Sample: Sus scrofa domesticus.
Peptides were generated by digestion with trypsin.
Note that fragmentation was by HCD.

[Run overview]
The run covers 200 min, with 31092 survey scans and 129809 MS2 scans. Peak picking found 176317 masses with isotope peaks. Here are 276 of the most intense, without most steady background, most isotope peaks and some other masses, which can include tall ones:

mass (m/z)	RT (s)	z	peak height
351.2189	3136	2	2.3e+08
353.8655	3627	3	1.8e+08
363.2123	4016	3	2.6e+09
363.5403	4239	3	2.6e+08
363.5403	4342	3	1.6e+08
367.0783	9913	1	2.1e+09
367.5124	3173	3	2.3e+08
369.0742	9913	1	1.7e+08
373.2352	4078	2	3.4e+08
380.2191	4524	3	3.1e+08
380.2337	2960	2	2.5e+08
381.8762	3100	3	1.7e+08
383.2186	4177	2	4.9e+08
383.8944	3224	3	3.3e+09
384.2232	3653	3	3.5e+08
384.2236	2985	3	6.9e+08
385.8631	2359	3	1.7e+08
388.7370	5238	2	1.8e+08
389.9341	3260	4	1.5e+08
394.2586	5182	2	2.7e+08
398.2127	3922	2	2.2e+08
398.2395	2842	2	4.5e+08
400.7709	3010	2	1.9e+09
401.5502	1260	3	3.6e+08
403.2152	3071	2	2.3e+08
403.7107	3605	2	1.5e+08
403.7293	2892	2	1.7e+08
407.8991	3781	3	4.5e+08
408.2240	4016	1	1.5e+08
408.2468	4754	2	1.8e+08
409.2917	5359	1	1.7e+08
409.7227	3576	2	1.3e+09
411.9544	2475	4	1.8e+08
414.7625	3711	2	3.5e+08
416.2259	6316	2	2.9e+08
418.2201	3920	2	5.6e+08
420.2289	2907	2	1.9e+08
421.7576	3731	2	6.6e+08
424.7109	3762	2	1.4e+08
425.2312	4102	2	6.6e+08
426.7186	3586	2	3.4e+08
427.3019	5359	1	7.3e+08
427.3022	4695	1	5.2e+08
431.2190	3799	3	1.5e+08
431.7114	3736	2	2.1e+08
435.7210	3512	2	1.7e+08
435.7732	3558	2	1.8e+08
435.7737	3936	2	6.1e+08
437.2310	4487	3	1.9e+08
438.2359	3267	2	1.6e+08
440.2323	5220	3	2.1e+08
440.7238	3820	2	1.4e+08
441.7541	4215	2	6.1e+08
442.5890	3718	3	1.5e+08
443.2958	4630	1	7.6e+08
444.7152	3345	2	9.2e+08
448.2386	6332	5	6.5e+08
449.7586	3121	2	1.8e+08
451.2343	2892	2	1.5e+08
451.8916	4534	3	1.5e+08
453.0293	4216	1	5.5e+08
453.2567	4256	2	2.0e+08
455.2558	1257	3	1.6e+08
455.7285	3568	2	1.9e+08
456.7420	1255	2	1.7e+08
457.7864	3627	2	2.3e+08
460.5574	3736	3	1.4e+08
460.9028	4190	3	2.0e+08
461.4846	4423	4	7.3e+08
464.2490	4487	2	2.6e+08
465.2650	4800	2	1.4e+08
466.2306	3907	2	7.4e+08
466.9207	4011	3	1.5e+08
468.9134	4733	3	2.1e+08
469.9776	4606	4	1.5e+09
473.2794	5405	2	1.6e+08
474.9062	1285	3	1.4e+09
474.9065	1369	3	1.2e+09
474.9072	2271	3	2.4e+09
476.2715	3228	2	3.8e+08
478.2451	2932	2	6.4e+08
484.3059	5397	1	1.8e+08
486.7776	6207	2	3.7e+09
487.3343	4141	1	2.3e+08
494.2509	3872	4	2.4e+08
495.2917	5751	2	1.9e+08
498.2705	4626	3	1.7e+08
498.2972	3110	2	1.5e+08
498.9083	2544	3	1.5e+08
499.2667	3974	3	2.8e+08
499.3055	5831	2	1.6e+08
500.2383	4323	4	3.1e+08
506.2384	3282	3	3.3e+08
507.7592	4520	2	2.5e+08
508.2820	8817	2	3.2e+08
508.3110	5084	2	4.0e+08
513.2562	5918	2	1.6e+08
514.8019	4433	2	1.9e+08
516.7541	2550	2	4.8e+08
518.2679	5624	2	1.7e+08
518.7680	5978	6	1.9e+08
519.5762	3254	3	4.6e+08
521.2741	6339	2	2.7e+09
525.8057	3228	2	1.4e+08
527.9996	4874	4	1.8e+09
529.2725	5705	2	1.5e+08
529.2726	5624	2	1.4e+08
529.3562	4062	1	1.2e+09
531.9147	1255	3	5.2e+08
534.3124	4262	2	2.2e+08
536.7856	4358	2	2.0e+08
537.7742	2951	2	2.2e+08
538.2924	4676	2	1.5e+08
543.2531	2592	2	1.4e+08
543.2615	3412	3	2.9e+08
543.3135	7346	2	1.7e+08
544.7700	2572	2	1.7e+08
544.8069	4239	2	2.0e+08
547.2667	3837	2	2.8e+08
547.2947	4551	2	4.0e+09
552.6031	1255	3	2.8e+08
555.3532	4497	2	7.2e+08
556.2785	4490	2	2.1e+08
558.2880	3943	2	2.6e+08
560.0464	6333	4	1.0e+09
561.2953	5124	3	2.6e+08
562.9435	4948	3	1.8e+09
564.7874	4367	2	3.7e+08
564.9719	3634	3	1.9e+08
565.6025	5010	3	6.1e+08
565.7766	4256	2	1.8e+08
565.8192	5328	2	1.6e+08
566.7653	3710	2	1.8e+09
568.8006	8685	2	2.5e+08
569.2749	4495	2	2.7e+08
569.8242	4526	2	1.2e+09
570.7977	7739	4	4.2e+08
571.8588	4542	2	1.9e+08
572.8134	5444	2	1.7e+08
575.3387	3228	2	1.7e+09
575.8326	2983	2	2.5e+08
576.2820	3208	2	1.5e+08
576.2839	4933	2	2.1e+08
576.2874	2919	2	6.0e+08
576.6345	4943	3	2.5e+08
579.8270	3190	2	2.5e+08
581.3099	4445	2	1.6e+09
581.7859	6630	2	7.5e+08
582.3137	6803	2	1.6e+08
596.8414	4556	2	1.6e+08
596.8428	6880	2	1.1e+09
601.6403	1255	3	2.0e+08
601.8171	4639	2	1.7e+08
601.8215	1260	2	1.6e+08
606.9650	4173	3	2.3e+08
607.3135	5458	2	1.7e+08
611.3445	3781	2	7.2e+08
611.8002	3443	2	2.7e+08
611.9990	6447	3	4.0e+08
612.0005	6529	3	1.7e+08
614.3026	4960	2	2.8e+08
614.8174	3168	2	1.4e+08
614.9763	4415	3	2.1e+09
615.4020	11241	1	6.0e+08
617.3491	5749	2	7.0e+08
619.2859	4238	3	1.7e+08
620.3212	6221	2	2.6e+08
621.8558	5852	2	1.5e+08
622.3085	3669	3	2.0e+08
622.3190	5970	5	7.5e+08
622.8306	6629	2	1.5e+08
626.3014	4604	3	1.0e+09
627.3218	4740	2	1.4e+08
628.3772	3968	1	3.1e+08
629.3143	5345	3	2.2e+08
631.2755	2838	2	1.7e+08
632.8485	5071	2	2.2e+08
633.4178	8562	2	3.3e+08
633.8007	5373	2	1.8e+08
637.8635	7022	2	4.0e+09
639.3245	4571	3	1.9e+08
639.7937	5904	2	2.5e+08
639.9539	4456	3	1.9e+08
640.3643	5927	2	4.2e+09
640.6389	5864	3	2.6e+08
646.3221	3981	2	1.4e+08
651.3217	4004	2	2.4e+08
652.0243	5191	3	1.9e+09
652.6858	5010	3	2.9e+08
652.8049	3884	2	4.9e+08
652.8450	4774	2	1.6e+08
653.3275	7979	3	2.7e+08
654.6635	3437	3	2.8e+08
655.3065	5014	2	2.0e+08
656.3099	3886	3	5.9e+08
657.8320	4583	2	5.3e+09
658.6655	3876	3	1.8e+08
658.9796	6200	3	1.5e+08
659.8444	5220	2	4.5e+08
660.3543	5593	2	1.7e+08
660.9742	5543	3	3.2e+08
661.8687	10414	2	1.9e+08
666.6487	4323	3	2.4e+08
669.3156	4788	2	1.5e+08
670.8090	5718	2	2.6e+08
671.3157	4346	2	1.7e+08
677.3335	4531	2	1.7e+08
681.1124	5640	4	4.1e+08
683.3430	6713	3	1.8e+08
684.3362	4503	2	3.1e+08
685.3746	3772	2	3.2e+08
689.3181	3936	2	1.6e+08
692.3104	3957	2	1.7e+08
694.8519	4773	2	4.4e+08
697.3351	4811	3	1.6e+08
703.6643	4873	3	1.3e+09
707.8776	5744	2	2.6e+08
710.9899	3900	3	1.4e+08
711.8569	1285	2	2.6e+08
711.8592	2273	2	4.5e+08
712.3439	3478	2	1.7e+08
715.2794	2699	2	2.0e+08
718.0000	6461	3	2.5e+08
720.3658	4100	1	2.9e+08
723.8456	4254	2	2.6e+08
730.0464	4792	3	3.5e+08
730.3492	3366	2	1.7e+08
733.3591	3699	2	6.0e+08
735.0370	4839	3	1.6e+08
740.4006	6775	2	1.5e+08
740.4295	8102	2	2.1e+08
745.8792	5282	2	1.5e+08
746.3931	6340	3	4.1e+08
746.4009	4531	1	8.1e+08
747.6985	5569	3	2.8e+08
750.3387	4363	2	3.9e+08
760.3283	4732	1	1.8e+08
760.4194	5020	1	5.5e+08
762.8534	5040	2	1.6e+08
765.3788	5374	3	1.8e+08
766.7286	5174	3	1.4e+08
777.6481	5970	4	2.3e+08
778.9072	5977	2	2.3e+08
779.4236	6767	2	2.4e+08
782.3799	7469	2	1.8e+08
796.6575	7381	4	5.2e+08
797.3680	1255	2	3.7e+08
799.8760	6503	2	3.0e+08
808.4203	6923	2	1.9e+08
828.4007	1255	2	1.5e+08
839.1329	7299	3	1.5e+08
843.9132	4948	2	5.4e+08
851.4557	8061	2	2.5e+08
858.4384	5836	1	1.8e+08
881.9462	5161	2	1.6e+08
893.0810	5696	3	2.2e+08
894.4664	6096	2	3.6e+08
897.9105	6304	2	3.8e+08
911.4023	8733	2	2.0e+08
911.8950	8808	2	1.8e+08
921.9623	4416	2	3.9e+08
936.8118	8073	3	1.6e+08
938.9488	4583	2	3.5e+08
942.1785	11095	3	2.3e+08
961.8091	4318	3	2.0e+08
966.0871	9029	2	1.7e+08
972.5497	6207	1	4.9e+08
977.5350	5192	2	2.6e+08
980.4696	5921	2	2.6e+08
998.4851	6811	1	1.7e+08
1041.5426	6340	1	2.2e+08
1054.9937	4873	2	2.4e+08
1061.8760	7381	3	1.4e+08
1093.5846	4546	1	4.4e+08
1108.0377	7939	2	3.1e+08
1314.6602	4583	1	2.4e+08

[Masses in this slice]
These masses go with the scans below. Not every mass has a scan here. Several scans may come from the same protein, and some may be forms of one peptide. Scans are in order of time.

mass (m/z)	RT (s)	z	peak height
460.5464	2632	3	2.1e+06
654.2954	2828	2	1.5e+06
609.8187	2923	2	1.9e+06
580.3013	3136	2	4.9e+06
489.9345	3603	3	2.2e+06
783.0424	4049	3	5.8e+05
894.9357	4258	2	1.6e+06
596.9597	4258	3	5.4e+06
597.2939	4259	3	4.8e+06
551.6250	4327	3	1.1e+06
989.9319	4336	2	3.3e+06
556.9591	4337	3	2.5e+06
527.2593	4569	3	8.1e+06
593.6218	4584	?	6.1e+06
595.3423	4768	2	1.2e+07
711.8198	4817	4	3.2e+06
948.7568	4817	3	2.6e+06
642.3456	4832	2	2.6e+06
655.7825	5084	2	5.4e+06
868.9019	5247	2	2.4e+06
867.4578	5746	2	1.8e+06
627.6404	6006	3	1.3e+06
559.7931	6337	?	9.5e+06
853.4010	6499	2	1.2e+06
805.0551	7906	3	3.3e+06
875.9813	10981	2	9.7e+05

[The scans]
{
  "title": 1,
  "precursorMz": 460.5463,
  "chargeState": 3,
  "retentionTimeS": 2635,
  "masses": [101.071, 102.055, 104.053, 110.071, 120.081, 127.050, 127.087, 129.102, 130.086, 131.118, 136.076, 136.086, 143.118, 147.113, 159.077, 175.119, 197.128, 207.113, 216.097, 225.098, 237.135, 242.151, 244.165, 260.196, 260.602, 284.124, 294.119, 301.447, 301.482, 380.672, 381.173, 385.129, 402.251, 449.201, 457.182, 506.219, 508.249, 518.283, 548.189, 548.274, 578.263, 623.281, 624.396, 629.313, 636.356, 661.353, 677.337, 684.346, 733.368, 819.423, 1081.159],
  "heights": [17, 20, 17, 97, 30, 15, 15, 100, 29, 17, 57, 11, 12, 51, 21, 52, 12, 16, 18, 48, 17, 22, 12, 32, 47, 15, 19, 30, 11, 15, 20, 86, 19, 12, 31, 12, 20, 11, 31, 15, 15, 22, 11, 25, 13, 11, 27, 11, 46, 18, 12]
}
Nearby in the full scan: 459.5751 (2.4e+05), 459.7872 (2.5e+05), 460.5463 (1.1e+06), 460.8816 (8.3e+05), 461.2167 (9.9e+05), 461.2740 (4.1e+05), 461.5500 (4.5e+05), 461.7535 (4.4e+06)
Matches:
* SHC[+57.0215]YVSQEELK | 0.99
Labelled peaks:
y1	147.113
y2	260.196
y4	518.283
y6	733.368
y9++	578.263
b2	225.098
b3	385.129
b4	548.189
y1-H2O	129.102
y1-NH3	130.086
y5-NH3	629.313
Imm-Q	101.071
Imm-E	102.055
Imm-H	110.071
Imm-Y	136.076

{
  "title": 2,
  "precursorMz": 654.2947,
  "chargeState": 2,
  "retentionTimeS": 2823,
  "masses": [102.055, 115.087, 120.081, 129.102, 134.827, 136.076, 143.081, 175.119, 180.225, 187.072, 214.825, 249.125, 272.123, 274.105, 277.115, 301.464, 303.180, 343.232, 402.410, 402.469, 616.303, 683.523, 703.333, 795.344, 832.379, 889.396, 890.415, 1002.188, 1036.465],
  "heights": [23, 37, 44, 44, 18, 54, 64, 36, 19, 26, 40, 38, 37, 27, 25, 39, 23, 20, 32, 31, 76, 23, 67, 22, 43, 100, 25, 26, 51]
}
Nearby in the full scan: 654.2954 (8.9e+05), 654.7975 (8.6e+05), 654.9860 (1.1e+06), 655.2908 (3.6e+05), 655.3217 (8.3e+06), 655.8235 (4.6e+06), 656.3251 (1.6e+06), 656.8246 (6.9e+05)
Matches:
* AAEFGESPSEQR | 0.99
Labelled peaks:
y1	175.119
y2	303.180
y5	616.303
y6	703.333
y7	832.379
y8	889.396
y9	1036.465
b2	143.081
b3	272.123
a2	115.087
internal GE	187.072
internal EF-CO	249.125
internal GES	274.105
internal EF	277.115
Imm-E	102.055
Imm-F	120.081

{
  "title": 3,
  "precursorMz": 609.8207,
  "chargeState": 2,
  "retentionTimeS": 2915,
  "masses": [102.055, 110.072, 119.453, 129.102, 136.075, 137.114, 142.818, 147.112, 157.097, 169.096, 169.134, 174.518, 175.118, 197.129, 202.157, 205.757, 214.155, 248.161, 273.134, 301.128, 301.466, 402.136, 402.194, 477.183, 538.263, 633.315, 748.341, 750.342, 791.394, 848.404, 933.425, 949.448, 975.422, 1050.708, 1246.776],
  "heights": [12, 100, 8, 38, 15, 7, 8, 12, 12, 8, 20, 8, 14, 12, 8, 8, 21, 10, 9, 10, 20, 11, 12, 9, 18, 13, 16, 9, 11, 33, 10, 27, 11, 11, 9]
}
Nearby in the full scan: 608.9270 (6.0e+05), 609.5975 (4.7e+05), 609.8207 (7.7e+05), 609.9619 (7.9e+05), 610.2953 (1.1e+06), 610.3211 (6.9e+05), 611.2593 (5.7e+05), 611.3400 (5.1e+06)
Matches:
* GVLTGGDSGQVTK | 0.99
Labelled peaks:
y1	147.112
y2	248.161
y8	791.394
y9	848.404
y10	949.448
b2	157.097
a2	129.102

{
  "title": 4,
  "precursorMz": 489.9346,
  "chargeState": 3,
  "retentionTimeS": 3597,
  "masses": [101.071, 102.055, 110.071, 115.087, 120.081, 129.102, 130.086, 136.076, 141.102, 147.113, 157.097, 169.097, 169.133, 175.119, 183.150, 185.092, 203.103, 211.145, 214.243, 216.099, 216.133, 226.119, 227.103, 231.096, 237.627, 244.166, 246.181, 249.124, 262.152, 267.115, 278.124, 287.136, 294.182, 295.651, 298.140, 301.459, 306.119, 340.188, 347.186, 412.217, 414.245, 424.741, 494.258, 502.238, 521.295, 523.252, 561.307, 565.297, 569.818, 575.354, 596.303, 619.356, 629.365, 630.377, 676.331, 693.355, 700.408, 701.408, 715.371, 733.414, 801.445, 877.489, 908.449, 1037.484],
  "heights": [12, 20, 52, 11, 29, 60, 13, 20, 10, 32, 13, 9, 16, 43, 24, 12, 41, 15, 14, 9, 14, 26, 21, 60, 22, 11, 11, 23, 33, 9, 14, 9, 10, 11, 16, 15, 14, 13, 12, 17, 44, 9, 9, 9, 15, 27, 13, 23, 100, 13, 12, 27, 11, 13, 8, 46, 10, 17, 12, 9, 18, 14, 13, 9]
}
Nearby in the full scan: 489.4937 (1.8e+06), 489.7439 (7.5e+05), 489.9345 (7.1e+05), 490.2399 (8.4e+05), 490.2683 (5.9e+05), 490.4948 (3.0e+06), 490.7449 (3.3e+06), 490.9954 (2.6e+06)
Matches:
* TEVPGLRPGVAESR | 0.99
Labelled peaks:
y1	175.119
y2	262.152
y5	561.307
y7	715.371
y10++	521.295
y11++	569.818
y12++	619.356
b2	231.096
a2	203.103
Imm-E	102.055

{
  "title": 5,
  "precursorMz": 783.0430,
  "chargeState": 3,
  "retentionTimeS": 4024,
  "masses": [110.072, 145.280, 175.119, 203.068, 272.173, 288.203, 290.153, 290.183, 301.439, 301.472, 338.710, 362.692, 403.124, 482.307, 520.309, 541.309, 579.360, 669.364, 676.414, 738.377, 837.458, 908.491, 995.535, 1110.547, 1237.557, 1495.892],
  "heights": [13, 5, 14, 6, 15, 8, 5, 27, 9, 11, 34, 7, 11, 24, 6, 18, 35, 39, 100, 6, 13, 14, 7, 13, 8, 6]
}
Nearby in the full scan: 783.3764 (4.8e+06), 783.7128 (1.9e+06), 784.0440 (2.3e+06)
Matches:
* IVRGDQPAASDSDDDEPPPLPR | 0.99
Labelled peaks:
y1	175.119
y2	272.173
y4	482.307
y5	579.360
y5++	290.183
y6	676.414
y6++	338.710
y11	1237.557
b5	541.309
b6	669.364
b8	837.458
b9	908.491
b10	995.535
b11	1110.547
internal SD	203.068

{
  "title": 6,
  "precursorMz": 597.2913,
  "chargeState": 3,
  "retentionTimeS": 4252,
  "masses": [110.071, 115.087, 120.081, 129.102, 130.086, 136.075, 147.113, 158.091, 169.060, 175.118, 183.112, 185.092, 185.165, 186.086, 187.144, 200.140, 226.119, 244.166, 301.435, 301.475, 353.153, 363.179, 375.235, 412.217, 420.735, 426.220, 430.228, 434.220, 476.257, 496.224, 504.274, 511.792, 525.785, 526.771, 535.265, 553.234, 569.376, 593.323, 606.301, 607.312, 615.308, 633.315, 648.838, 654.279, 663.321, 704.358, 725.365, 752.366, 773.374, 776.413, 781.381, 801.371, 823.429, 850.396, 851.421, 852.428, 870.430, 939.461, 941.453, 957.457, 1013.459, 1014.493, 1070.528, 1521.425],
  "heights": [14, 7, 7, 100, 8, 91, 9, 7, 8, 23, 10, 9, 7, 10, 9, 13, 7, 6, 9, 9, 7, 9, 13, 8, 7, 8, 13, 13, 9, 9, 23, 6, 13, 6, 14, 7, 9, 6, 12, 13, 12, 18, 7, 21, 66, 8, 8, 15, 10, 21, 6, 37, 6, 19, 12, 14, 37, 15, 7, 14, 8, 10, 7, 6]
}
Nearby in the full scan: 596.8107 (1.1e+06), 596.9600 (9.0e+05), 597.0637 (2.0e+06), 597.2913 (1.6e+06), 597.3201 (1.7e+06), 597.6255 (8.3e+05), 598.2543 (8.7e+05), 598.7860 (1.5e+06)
Matches:
* SQHAETPVYLGATAGMR with an M+1 precursor | 0.99
Labelled peaks:
y1	175.118
y3	363.179
y4	434.220
y5	535.265
y6	606.301
y7	663.321
y8	776.413
y9	939.461
y16++	851.421
b3	353.153
b5	553.234
b6	654.279
b8	850.396
b9	1013.459
y1-NH3	158.091
Imm-H	110.071
Imm-Y	136.075

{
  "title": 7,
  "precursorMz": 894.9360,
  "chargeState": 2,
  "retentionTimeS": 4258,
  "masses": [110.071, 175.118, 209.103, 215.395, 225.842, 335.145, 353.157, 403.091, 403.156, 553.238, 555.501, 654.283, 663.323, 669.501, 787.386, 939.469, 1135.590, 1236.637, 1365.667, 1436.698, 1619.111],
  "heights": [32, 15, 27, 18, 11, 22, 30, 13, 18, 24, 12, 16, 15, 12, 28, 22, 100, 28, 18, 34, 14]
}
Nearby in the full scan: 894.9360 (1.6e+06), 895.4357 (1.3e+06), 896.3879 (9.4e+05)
Matches:
* SQHAETPVYLGATAGMR | 0.99
Labelled peaks:
y1	175.118
y7	663.323
y9	939.469
y11	1135.590
y12	1236.637
y13	1365.667
y15++	787.386
b3	353.157
b5	553.238
b6	654.283
b3-H2O	335.145
internal HA	209.103
Imm-H	110.071

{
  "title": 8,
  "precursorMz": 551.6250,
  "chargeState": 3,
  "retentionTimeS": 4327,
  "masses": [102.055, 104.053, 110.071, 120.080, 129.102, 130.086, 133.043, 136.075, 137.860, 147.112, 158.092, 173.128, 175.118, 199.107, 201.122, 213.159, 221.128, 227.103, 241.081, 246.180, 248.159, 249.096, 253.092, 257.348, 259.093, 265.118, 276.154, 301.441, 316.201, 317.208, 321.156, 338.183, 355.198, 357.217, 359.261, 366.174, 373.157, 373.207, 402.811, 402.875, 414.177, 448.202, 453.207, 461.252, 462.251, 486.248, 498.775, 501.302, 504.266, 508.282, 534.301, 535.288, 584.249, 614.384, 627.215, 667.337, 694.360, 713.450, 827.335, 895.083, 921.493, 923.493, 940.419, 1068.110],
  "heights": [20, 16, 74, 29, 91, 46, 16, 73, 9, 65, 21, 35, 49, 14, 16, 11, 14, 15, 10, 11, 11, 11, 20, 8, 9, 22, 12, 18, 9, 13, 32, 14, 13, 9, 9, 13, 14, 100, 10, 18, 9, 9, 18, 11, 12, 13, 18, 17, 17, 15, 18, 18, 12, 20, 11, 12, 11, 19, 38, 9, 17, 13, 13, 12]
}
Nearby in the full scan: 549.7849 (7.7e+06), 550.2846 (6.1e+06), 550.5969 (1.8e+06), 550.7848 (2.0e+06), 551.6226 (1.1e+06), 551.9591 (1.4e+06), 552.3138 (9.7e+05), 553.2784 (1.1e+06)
Matches:
* SIHDMENIVIKPEK | 0.99
Labelled peaks:
y1	147.112
y2	276.154
y3	373.207
y4	501.302
y5	614.384
y6	713.450
b2	201.122
b3	338.183
b4	453.207
b5	584.249
b7	827.335
b7++	414.177
b8	940.419
y1-H2O	129.102
y1-NH3	130.086
y3-H2O	355.198
a2	173.128
internal IHD	366.174
Imm-E	102.055
Imm-M	104.053
Imm-H	110.071

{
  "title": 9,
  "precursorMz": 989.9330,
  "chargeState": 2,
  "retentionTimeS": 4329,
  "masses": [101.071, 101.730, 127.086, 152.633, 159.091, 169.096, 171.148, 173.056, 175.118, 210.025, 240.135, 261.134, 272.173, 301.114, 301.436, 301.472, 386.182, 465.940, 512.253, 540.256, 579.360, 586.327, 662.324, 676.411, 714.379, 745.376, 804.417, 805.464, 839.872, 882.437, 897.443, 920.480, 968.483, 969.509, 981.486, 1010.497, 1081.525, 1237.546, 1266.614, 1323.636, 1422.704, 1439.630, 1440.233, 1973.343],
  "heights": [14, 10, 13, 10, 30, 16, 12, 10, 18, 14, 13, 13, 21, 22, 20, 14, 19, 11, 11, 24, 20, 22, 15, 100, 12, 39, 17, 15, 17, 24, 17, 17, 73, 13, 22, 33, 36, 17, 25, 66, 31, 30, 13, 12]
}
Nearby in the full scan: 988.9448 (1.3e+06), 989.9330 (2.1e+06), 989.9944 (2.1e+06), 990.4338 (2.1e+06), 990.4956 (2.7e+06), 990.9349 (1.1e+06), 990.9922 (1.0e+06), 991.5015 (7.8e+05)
Against scan 5, this peptide measures about 368.26 Da lighter. Recurring here: that scan's y1, y2, y5, y6 and y11. Shifted by that mass: that scan's b5 to 173.056 (b2 here), b6 to 301.114 (b3 here).
Matches:
* GDQPAASDSDDDEPPPLPR | 0.99
Labelled peaks:
y1	175.118
y2	272.173
y5	579.360
y6	676.411
y7	805.464
y8	920.480
y11	1237.546
y13	1439.630
y16++	839.872
b2	173.056
b3	301.114
internal PAA	240.135
Imm-Q	101.071

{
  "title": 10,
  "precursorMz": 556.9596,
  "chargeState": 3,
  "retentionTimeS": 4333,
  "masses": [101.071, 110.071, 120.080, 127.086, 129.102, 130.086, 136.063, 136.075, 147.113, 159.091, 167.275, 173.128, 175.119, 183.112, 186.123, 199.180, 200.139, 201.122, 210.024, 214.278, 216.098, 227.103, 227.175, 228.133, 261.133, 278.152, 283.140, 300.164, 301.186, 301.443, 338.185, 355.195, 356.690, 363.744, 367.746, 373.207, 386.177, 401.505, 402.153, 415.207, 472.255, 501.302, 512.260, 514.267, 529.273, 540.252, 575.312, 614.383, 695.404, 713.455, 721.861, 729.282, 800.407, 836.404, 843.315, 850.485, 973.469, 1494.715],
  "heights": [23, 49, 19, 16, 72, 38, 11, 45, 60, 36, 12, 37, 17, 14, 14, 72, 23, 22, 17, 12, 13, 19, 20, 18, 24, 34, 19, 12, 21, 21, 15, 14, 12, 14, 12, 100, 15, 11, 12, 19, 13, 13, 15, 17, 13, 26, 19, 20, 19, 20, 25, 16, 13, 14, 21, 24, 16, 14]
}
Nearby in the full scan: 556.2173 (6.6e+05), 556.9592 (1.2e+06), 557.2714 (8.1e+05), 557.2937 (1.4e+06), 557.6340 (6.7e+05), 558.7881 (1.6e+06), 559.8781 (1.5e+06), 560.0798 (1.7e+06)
Compared with scan 8, this peptide measures about 16.00 Da heavier. The peaks in common include that scan's b2, b3, y1, y3, y4, y5 and y6.
Matches:
* SIHDM[+15.9949]ENIVIKPEK | 0.99
Labelled peaks:
y1	147.113
y3	373.207
y4	501.302
y5	614.383
y6	713.455
b2	201.122
b3	338.185
b6	729.282
y1-H2O	129.102
y1-NH3	130.086
y3-H2O	355.195
b2-H2O	183.112
a2	173.128
Imm-H	110.071

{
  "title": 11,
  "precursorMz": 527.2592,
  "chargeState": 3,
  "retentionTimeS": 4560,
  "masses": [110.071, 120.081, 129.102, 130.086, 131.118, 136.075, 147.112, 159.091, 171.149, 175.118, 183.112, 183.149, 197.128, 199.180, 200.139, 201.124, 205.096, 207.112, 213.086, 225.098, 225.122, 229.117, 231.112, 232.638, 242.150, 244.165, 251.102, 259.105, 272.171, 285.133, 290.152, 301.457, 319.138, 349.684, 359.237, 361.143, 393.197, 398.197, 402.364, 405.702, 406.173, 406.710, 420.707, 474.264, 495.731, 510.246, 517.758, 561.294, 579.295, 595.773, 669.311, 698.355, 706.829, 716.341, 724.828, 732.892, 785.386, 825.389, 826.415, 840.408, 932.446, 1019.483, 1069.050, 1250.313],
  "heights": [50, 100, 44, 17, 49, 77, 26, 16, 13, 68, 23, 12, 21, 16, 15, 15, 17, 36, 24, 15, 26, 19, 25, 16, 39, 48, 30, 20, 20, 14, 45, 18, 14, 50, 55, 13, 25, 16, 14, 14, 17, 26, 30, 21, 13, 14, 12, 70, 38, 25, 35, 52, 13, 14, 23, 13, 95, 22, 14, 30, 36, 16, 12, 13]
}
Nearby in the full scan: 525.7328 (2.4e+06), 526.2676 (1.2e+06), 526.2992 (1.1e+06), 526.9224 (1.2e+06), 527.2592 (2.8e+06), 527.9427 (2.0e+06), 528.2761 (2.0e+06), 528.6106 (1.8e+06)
Matches:
* IQFGNSFSHSDALR with an M+1 precursor | 0.99
Labelled peaks:
y1	175.118
y3	359.237
y4	474.264
y5	561.294
y6	698.355
y6++	349.684
y7	785.386
y7++	393.197
y8	932.446
y9	1019.483
y9++	510.246
y11++	595.773
y12++	669.311
b2	242.150
y13-NH3++	724.828
b2-NH3	225.122
internal FG	205.096
internal SH	225.098
internal FGN	319.138
Imm-H	110.071
Imm-F	120.081

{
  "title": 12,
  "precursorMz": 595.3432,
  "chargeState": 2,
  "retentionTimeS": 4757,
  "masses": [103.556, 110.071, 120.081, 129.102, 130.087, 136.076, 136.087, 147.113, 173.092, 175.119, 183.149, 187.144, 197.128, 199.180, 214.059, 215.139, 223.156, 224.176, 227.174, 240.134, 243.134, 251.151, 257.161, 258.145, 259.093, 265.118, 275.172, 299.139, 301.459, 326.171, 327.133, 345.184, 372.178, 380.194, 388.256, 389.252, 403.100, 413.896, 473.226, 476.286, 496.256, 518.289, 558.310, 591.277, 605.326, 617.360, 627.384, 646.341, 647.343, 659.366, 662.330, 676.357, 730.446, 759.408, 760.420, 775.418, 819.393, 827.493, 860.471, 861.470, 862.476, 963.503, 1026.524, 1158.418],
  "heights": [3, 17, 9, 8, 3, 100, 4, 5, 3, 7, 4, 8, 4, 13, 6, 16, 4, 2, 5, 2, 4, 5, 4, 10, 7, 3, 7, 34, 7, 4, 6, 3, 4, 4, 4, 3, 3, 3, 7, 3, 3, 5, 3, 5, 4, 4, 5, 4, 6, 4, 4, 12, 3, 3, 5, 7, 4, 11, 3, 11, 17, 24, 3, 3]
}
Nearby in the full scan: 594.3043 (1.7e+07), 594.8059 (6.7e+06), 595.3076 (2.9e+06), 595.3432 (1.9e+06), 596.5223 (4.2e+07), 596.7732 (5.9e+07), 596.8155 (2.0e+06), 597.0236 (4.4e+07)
Matches:
* ILSTVAESITR | 0.98
Labelled peaks:
y1	175.119
y3	389.252
y4	476.286
y5	605.326
y6	676.357
y7	775.418
y9	963.503
b2	227.174
a2	199.180

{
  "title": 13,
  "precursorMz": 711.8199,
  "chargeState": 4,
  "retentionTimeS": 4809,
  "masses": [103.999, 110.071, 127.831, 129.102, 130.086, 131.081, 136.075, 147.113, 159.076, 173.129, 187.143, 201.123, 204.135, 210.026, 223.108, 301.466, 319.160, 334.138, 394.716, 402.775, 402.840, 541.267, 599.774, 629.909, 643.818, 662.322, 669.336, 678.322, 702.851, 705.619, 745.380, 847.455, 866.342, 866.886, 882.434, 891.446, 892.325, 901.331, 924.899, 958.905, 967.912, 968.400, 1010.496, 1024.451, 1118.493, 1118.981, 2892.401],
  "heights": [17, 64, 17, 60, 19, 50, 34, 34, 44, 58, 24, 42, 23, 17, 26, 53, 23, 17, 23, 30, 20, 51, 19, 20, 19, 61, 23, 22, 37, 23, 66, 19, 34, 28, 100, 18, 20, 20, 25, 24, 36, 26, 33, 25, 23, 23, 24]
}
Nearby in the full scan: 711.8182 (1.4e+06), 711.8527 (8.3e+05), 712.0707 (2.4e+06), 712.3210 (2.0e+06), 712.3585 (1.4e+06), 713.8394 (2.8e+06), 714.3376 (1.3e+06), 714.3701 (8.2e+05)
Matches:
* SASYTVSTISDGAGYSHDYPSEHLN[+0.9840]GK | 0.90
Labelled peaks:
y1	147.113
y2	204.135
y3	319.160
y8	882.434
y16++	866.886
y18++	967.912
y19++	1024.451
y21++	1118.493
b2	159.076
y1-H2O	129.102
y1-NH3	130.086
y18-H2O++	958.905
a2	131.081
Imm-H	110.071
Imm-Y	136.075

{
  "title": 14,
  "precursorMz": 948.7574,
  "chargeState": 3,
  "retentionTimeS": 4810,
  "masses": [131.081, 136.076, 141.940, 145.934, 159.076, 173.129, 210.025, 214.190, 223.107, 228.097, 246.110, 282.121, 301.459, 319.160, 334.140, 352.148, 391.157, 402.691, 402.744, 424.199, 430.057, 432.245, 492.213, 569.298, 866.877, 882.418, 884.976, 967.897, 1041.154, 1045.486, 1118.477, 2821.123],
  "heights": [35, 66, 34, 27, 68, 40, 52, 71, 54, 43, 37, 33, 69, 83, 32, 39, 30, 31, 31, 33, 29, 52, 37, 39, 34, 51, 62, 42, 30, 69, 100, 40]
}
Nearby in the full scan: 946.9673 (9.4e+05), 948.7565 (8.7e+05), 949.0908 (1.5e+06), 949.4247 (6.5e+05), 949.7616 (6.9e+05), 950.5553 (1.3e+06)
The same neutral mass as scan 13, at another charge and at about the same time. Recurring here: scan 13's b2, y3, y8, y16++, y18++ and y21++.
Matches:
* SASYTVSTISDGAGYSHDYPSEHLN[+0.9840]GK | 0.80
* something else | 0.20
Labelled peaks:
y3	319.160
y4	432.245
y5	569.298
y8	882.418
y9	1045.486
y16++	866.877
y18++	967.897
y21++	1118.477
b2	159.076
b3	246.110
b3-H2O	228.097
b4-H2O	391.157
b5-H2O	492.213
a2	131.081
internal SYT-H2O	334.140
internal SYT	352.148
Imm-Y	136.076

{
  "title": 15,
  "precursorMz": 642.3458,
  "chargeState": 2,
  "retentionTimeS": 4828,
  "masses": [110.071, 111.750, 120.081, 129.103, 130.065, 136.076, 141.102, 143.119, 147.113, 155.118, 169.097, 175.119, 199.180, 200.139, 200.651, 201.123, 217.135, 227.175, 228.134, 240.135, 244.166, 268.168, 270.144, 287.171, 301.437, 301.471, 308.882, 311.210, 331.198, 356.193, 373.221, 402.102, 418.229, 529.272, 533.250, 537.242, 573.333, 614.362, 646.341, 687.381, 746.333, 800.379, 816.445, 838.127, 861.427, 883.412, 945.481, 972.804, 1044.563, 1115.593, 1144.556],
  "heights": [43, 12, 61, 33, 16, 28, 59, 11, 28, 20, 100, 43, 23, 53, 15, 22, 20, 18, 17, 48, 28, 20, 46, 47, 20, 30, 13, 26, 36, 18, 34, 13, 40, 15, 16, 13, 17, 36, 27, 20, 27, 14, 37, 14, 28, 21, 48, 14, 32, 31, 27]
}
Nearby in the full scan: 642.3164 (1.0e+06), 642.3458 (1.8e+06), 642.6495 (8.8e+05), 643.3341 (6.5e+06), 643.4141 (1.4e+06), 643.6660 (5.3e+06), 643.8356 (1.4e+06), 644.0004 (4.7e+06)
Matches:
* APAVEGILDSPSK | 0.99
Labelled peaks:
y1	147.113
y3	331.198
y4	418.229
y5	533.250
y6	646.341
y8	816.445
y9	945.481
y10	1044.563
y11	1115.593
b2	169.097
b3	240.135
y1-H2O	129.103
a2	141.102
internal PAV	268.168

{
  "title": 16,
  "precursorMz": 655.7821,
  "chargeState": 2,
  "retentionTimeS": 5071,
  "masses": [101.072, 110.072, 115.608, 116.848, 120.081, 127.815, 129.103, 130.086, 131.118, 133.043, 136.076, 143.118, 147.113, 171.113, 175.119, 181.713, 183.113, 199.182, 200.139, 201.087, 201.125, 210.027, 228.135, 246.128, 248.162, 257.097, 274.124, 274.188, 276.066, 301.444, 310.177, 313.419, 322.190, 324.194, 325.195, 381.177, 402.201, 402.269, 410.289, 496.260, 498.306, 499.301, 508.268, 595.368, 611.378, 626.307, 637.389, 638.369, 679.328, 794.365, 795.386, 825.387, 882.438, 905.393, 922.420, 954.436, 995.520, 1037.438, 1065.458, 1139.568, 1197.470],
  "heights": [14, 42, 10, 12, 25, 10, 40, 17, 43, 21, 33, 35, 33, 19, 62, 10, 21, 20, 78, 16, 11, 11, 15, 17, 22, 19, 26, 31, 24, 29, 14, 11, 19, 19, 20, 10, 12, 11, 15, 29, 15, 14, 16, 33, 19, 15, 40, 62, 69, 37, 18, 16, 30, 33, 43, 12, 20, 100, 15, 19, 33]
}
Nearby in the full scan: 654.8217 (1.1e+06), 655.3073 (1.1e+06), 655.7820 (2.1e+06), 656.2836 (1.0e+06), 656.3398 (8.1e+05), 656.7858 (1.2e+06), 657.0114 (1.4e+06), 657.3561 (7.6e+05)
Matches:
* IC[+57.0215]DQDGNWFR | 0.99
Labelled peaks:
y1	175.119
y2	322.190
y3	508.268
y5	679.328
y6	794.365
y7	922.420
y8	1037.438
y9	1197.470
b2	274.124
y7-NH3	905.393
a2	246.128
Imm-Q	101.072
Imm-F	120.081
Imm-C(cam)	133.043

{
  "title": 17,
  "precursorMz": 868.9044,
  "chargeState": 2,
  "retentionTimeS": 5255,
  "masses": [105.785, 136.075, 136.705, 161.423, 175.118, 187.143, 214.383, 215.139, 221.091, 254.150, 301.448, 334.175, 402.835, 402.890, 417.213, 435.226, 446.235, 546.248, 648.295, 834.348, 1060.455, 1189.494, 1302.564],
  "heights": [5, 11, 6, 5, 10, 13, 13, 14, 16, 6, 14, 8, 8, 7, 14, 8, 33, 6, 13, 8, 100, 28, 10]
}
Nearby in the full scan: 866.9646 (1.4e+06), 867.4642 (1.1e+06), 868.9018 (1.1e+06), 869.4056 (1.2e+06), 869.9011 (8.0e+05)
Matches:
* YGLTLEPEADSDSPSR | 0.99
Labelled peaks:
y1	175.118
y4	446.235
y6	648.295
y8	834.348
y10	1060.455
y11	1189.494
y12	1302.564
b2	221.091
b3	334.175
b4	435.226
b4-H2O	417.213
internal LT-CO	187.143
internal LT	215.139
Imm-Y	136.075

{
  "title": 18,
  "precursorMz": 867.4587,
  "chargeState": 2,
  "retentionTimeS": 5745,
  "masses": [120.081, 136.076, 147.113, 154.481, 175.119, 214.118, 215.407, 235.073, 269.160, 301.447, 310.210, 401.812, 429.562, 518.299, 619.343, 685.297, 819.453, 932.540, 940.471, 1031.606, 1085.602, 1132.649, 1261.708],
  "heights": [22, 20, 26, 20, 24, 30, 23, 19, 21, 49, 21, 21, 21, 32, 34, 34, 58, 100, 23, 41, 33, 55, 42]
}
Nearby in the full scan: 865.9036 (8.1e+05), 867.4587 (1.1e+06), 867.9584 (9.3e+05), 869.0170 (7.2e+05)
Matches:
* VGGMQETVLTVTGQSVK | 0.99
Labelled peaks:
y1	147.113
y5	518.299
y6	619.343
y8	819.453
y9	932.540
y10	1031.606
y11	1132.649
y12	1261.708
b3	214.118
b7-H2O	685.297

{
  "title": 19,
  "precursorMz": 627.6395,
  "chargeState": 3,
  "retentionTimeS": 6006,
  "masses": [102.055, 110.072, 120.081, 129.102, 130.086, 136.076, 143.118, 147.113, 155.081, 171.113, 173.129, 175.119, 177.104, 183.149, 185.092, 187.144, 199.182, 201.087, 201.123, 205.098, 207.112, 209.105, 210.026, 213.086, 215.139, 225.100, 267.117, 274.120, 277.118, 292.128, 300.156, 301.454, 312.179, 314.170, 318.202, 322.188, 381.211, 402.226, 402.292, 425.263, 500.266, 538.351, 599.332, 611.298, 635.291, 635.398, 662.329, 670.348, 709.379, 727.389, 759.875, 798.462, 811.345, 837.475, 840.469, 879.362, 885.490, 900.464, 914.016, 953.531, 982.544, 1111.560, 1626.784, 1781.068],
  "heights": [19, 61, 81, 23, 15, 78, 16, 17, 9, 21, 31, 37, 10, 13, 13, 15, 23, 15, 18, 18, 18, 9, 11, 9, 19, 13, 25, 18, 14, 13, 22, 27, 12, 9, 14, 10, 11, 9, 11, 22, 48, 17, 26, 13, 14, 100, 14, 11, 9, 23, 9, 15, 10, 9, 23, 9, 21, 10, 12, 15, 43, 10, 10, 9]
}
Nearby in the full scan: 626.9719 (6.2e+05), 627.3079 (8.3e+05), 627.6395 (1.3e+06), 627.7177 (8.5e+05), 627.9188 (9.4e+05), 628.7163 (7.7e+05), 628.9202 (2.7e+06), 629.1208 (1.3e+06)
Matches:
* FGSFEEAEPSYPILHR with an M+2 precursor | 0.99
Labelled peaks:
y1	175.119
y2	312.179
y3	425.263
y4	538.351
y5	635.398
y5++	318.202
y6	798.462
y7	885.490
y8	982.544
b2	205.098
b3	292.128
b3-H2O	274.120
b8-H2O	879.362
a2	177.104
internal PS	185.092
internal EA	201.087
internal FE	277.118
Imm-E	102.055
Imm-H	110.072
Imm-F	120.081
Imm-Y	136.076

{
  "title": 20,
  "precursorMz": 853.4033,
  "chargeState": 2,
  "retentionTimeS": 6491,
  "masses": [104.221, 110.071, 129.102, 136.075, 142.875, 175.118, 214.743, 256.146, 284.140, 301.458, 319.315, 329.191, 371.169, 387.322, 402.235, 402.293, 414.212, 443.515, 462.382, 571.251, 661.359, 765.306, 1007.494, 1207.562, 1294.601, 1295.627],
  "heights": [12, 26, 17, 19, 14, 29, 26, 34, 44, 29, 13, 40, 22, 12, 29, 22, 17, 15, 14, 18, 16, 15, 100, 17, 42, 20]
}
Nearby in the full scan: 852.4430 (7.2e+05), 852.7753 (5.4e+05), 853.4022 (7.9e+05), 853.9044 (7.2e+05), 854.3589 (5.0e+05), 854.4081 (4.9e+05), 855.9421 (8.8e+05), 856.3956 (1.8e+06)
Matches:
* GAPWSAEPAAFYEPGR | 0.90
Labelled peaks:
y1	175.118
y3	329.191
y9	1007.494
y11	1207.562
y12	1294.601
internal PWS	371.169
internal PWSAE	571.251
Imm-Y	136.075

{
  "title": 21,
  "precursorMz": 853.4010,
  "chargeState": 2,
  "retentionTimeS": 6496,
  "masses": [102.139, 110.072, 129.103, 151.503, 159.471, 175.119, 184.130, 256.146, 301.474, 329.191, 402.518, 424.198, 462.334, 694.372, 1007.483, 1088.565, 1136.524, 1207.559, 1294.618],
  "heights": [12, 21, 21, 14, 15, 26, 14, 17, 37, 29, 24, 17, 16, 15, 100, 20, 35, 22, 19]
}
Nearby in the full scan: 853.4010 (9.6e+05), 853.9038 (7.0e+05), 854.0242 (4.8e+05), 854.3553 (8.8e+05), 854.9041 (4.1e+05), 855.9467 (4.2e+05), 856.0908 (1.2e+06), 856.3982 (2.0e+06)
Same precursor as scan 20 and at about the same time. Recurring here: scan 20's y1, y3, y9, y11 and y12.
Matches:
* GAPWSAEPAAFYEPGR | 0.90
Labelled peaks:
y1	175.119
y3	329.191
y9	1007.483
y10	1136.524
y11	1207.559
y12	1294.618

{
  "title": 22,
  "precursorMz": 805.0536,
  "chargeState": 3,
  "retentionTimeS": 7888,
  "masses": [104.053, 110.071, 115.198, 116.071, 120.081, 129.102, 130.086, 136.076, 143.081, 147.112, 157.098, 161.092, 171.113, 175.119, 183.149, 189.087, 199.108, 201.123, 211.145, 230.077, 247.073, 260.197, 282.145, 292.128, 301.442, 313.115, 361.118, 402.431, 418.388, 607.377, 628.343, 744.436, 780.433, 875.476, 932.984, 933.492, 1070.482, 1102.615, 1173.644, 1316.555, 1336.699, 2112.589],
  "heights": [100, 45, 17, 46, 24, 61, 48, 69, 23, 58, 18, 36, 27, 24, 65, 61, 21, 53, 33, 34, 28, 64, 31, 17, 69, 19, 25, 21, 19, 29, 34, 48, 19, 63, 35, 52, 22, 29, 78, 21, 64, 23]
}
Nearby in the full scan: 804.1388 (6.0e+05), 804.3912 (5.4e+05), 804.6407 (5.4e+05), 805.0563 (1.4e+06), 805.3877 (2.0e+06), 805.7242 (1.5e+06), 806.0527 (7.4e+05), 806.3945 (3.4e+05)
Matches:
* STMDNPTTTQYANLMHSFILK | 0.99
Labelled peaks:
y1	147.112
y2	260.197
y5	607.377
y6	744.436
y7	875.476
y9	1102.615
y10	1173.644
y11	1336.699
y16++	932.984
b2	189.087
y1-H2O	129.102
y1-NH3	130.086
a2	161.092
a3	292.128
internal PT-CO	171.113
internal PT	199.108
internal DN	230.077
internal MD	247.073
internal MDN	361.118
Imm-M	104.053
Imm-H	110.071
Imm-F	120.081
Imm-Y	136.076
y16++ 13C	933.492

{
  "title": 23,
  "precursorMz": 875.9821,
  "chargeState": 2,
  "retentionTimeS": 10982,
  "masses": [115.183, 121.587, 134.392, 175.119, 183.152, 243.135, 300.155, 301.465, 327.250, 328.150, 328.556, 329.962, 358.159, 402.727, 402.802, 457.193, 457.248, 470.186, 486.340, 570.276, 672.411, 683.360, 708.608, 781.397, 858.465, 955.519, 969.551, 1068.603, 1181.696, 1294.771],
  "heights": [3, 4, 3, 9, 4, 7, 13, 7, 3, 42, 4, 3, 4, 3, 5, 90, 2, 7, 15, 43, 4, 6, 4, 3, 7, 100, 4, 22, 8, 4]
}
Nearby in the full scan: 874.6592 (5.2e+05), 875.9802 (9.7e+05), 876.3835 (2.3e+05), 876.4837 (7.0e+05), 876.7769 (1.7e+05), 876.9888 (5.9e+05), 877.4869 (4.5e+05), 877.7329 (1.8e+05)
Matches:
* [+42.0106]-GDLELLLPGEADVLVR | 0.99
Labelled peaks:
y1	175.119
y4	486.340
y8	858.465
y9	955.519
y10	1068.603
y11	1181.696
y12	1294.771
b3	328.150
b4	457.193
b5	570.276
b6	683.360
a3	300.155
internal LE	243.135
internal DLE	358.159
internal PGEAD	470.186

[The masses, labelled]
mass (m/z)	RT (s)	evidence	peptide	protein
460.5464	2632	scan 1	SHC[+57.0215]YVSQEELK	isopentenyl-diphosphate Delta-isomerase (A0A8D1I6N1)
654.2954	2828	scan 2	AAEFGESPSEQR	SVIL
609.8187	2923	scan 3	GVLTGGDSGQVTK	SVIL
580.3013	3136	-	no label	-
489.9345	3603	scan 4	TEVPGLRPGVAESR	SVIL
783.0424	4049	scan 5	IVRGDQPAASDSDDDEPPPLPR	PGRMC1
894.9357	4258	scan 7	SQHAETPVYLGATAGMR	ENTPD1
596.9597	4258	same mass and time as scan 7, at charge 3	SQHAETPVYLGATAGMR	ENTPD1
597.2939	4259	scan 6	SQHAETPVYLGATAGMR with an M+1 precursor	ENTPD1
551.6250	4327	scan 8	SIHDMENIVIKPEK	CALCRL
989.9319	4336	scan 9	GDQPAASDSDDDEPPPLPR	PGRMC1
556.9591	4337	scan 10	SIHDM[+15.9949]ENIVIKPEK	CALCRL
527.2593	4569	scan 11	IQFGNSFSHSDALR with an M+1 precursor	CALCRL
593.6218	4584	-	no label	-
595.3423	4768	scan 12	ILSTVAESITR	ENTPD1
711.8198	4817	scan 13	SASYTVSTISDGAGYSHDYPSEHLN[+0.9840]GK	CALCRL
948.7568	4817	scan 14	SASYTVSTISDGAGYSHDYPSEHLN[+0.9840]GK (uncertain)	CALCRL, if the peptide is right
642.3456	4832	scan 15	APAVEGILDSPSK	SVIL
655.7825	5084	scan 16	IC[+57.0215]DQDGNWFR	CALCRL
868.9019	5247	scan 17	YGLTLEPEADSDSPSR	SVIL
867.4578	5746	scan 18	VGGMQETVLTVTGQSVK	SVIL
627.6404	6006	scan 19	FGSFEEAEPSYPILHR with an M+2 precursor	SVIL
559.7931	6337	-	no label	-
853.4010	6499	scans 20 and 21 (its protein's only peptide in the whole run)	GAPWSAEPAAFYEPGR	BZIP domain-containing protein (A0A4X1UL76) (rests on one peptide)
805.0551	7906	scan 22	STMDNPTTTQYANLMHSFILK	DYNLRB1
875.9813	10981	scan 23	[+42.0106]-GDLELLLPGEADVLVR	ZMYND10

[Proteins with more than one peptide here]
- Scans 2, 3, 4, 15, 17, 18 and 19: 7 peptides of Supervillin (SVIL, A0A8D1RTJ4). These scans cover residues 191-206, 241-254, 963-991, 1065-1076, 1121-1133 and 1308-1324 of its 2242 residues.
- Scans 5 and 9: 2 peptides of Membrane-associated progesterone receptor component 1 (PGRMC1, Q95250). These scans cover residues 45-66 of its 194 residues.
- Scans 6, 7 and 12: 2 peptides of Ectonucleoside triphosphate diphosphohydrolase 1 (ENTPD1, Q9MYU4). These scans cover residues 119-135 and 148-158 of its 510 residues.
- Scans 8, 10, 11, 13 and 16: 4 peptides of Calcitonin gene-related peptide type 1 receptor (CALCRL, Q8WN93). These scans cover residues 105-114 and 405-459 of its 462 residues. Scan 14 may belong here too.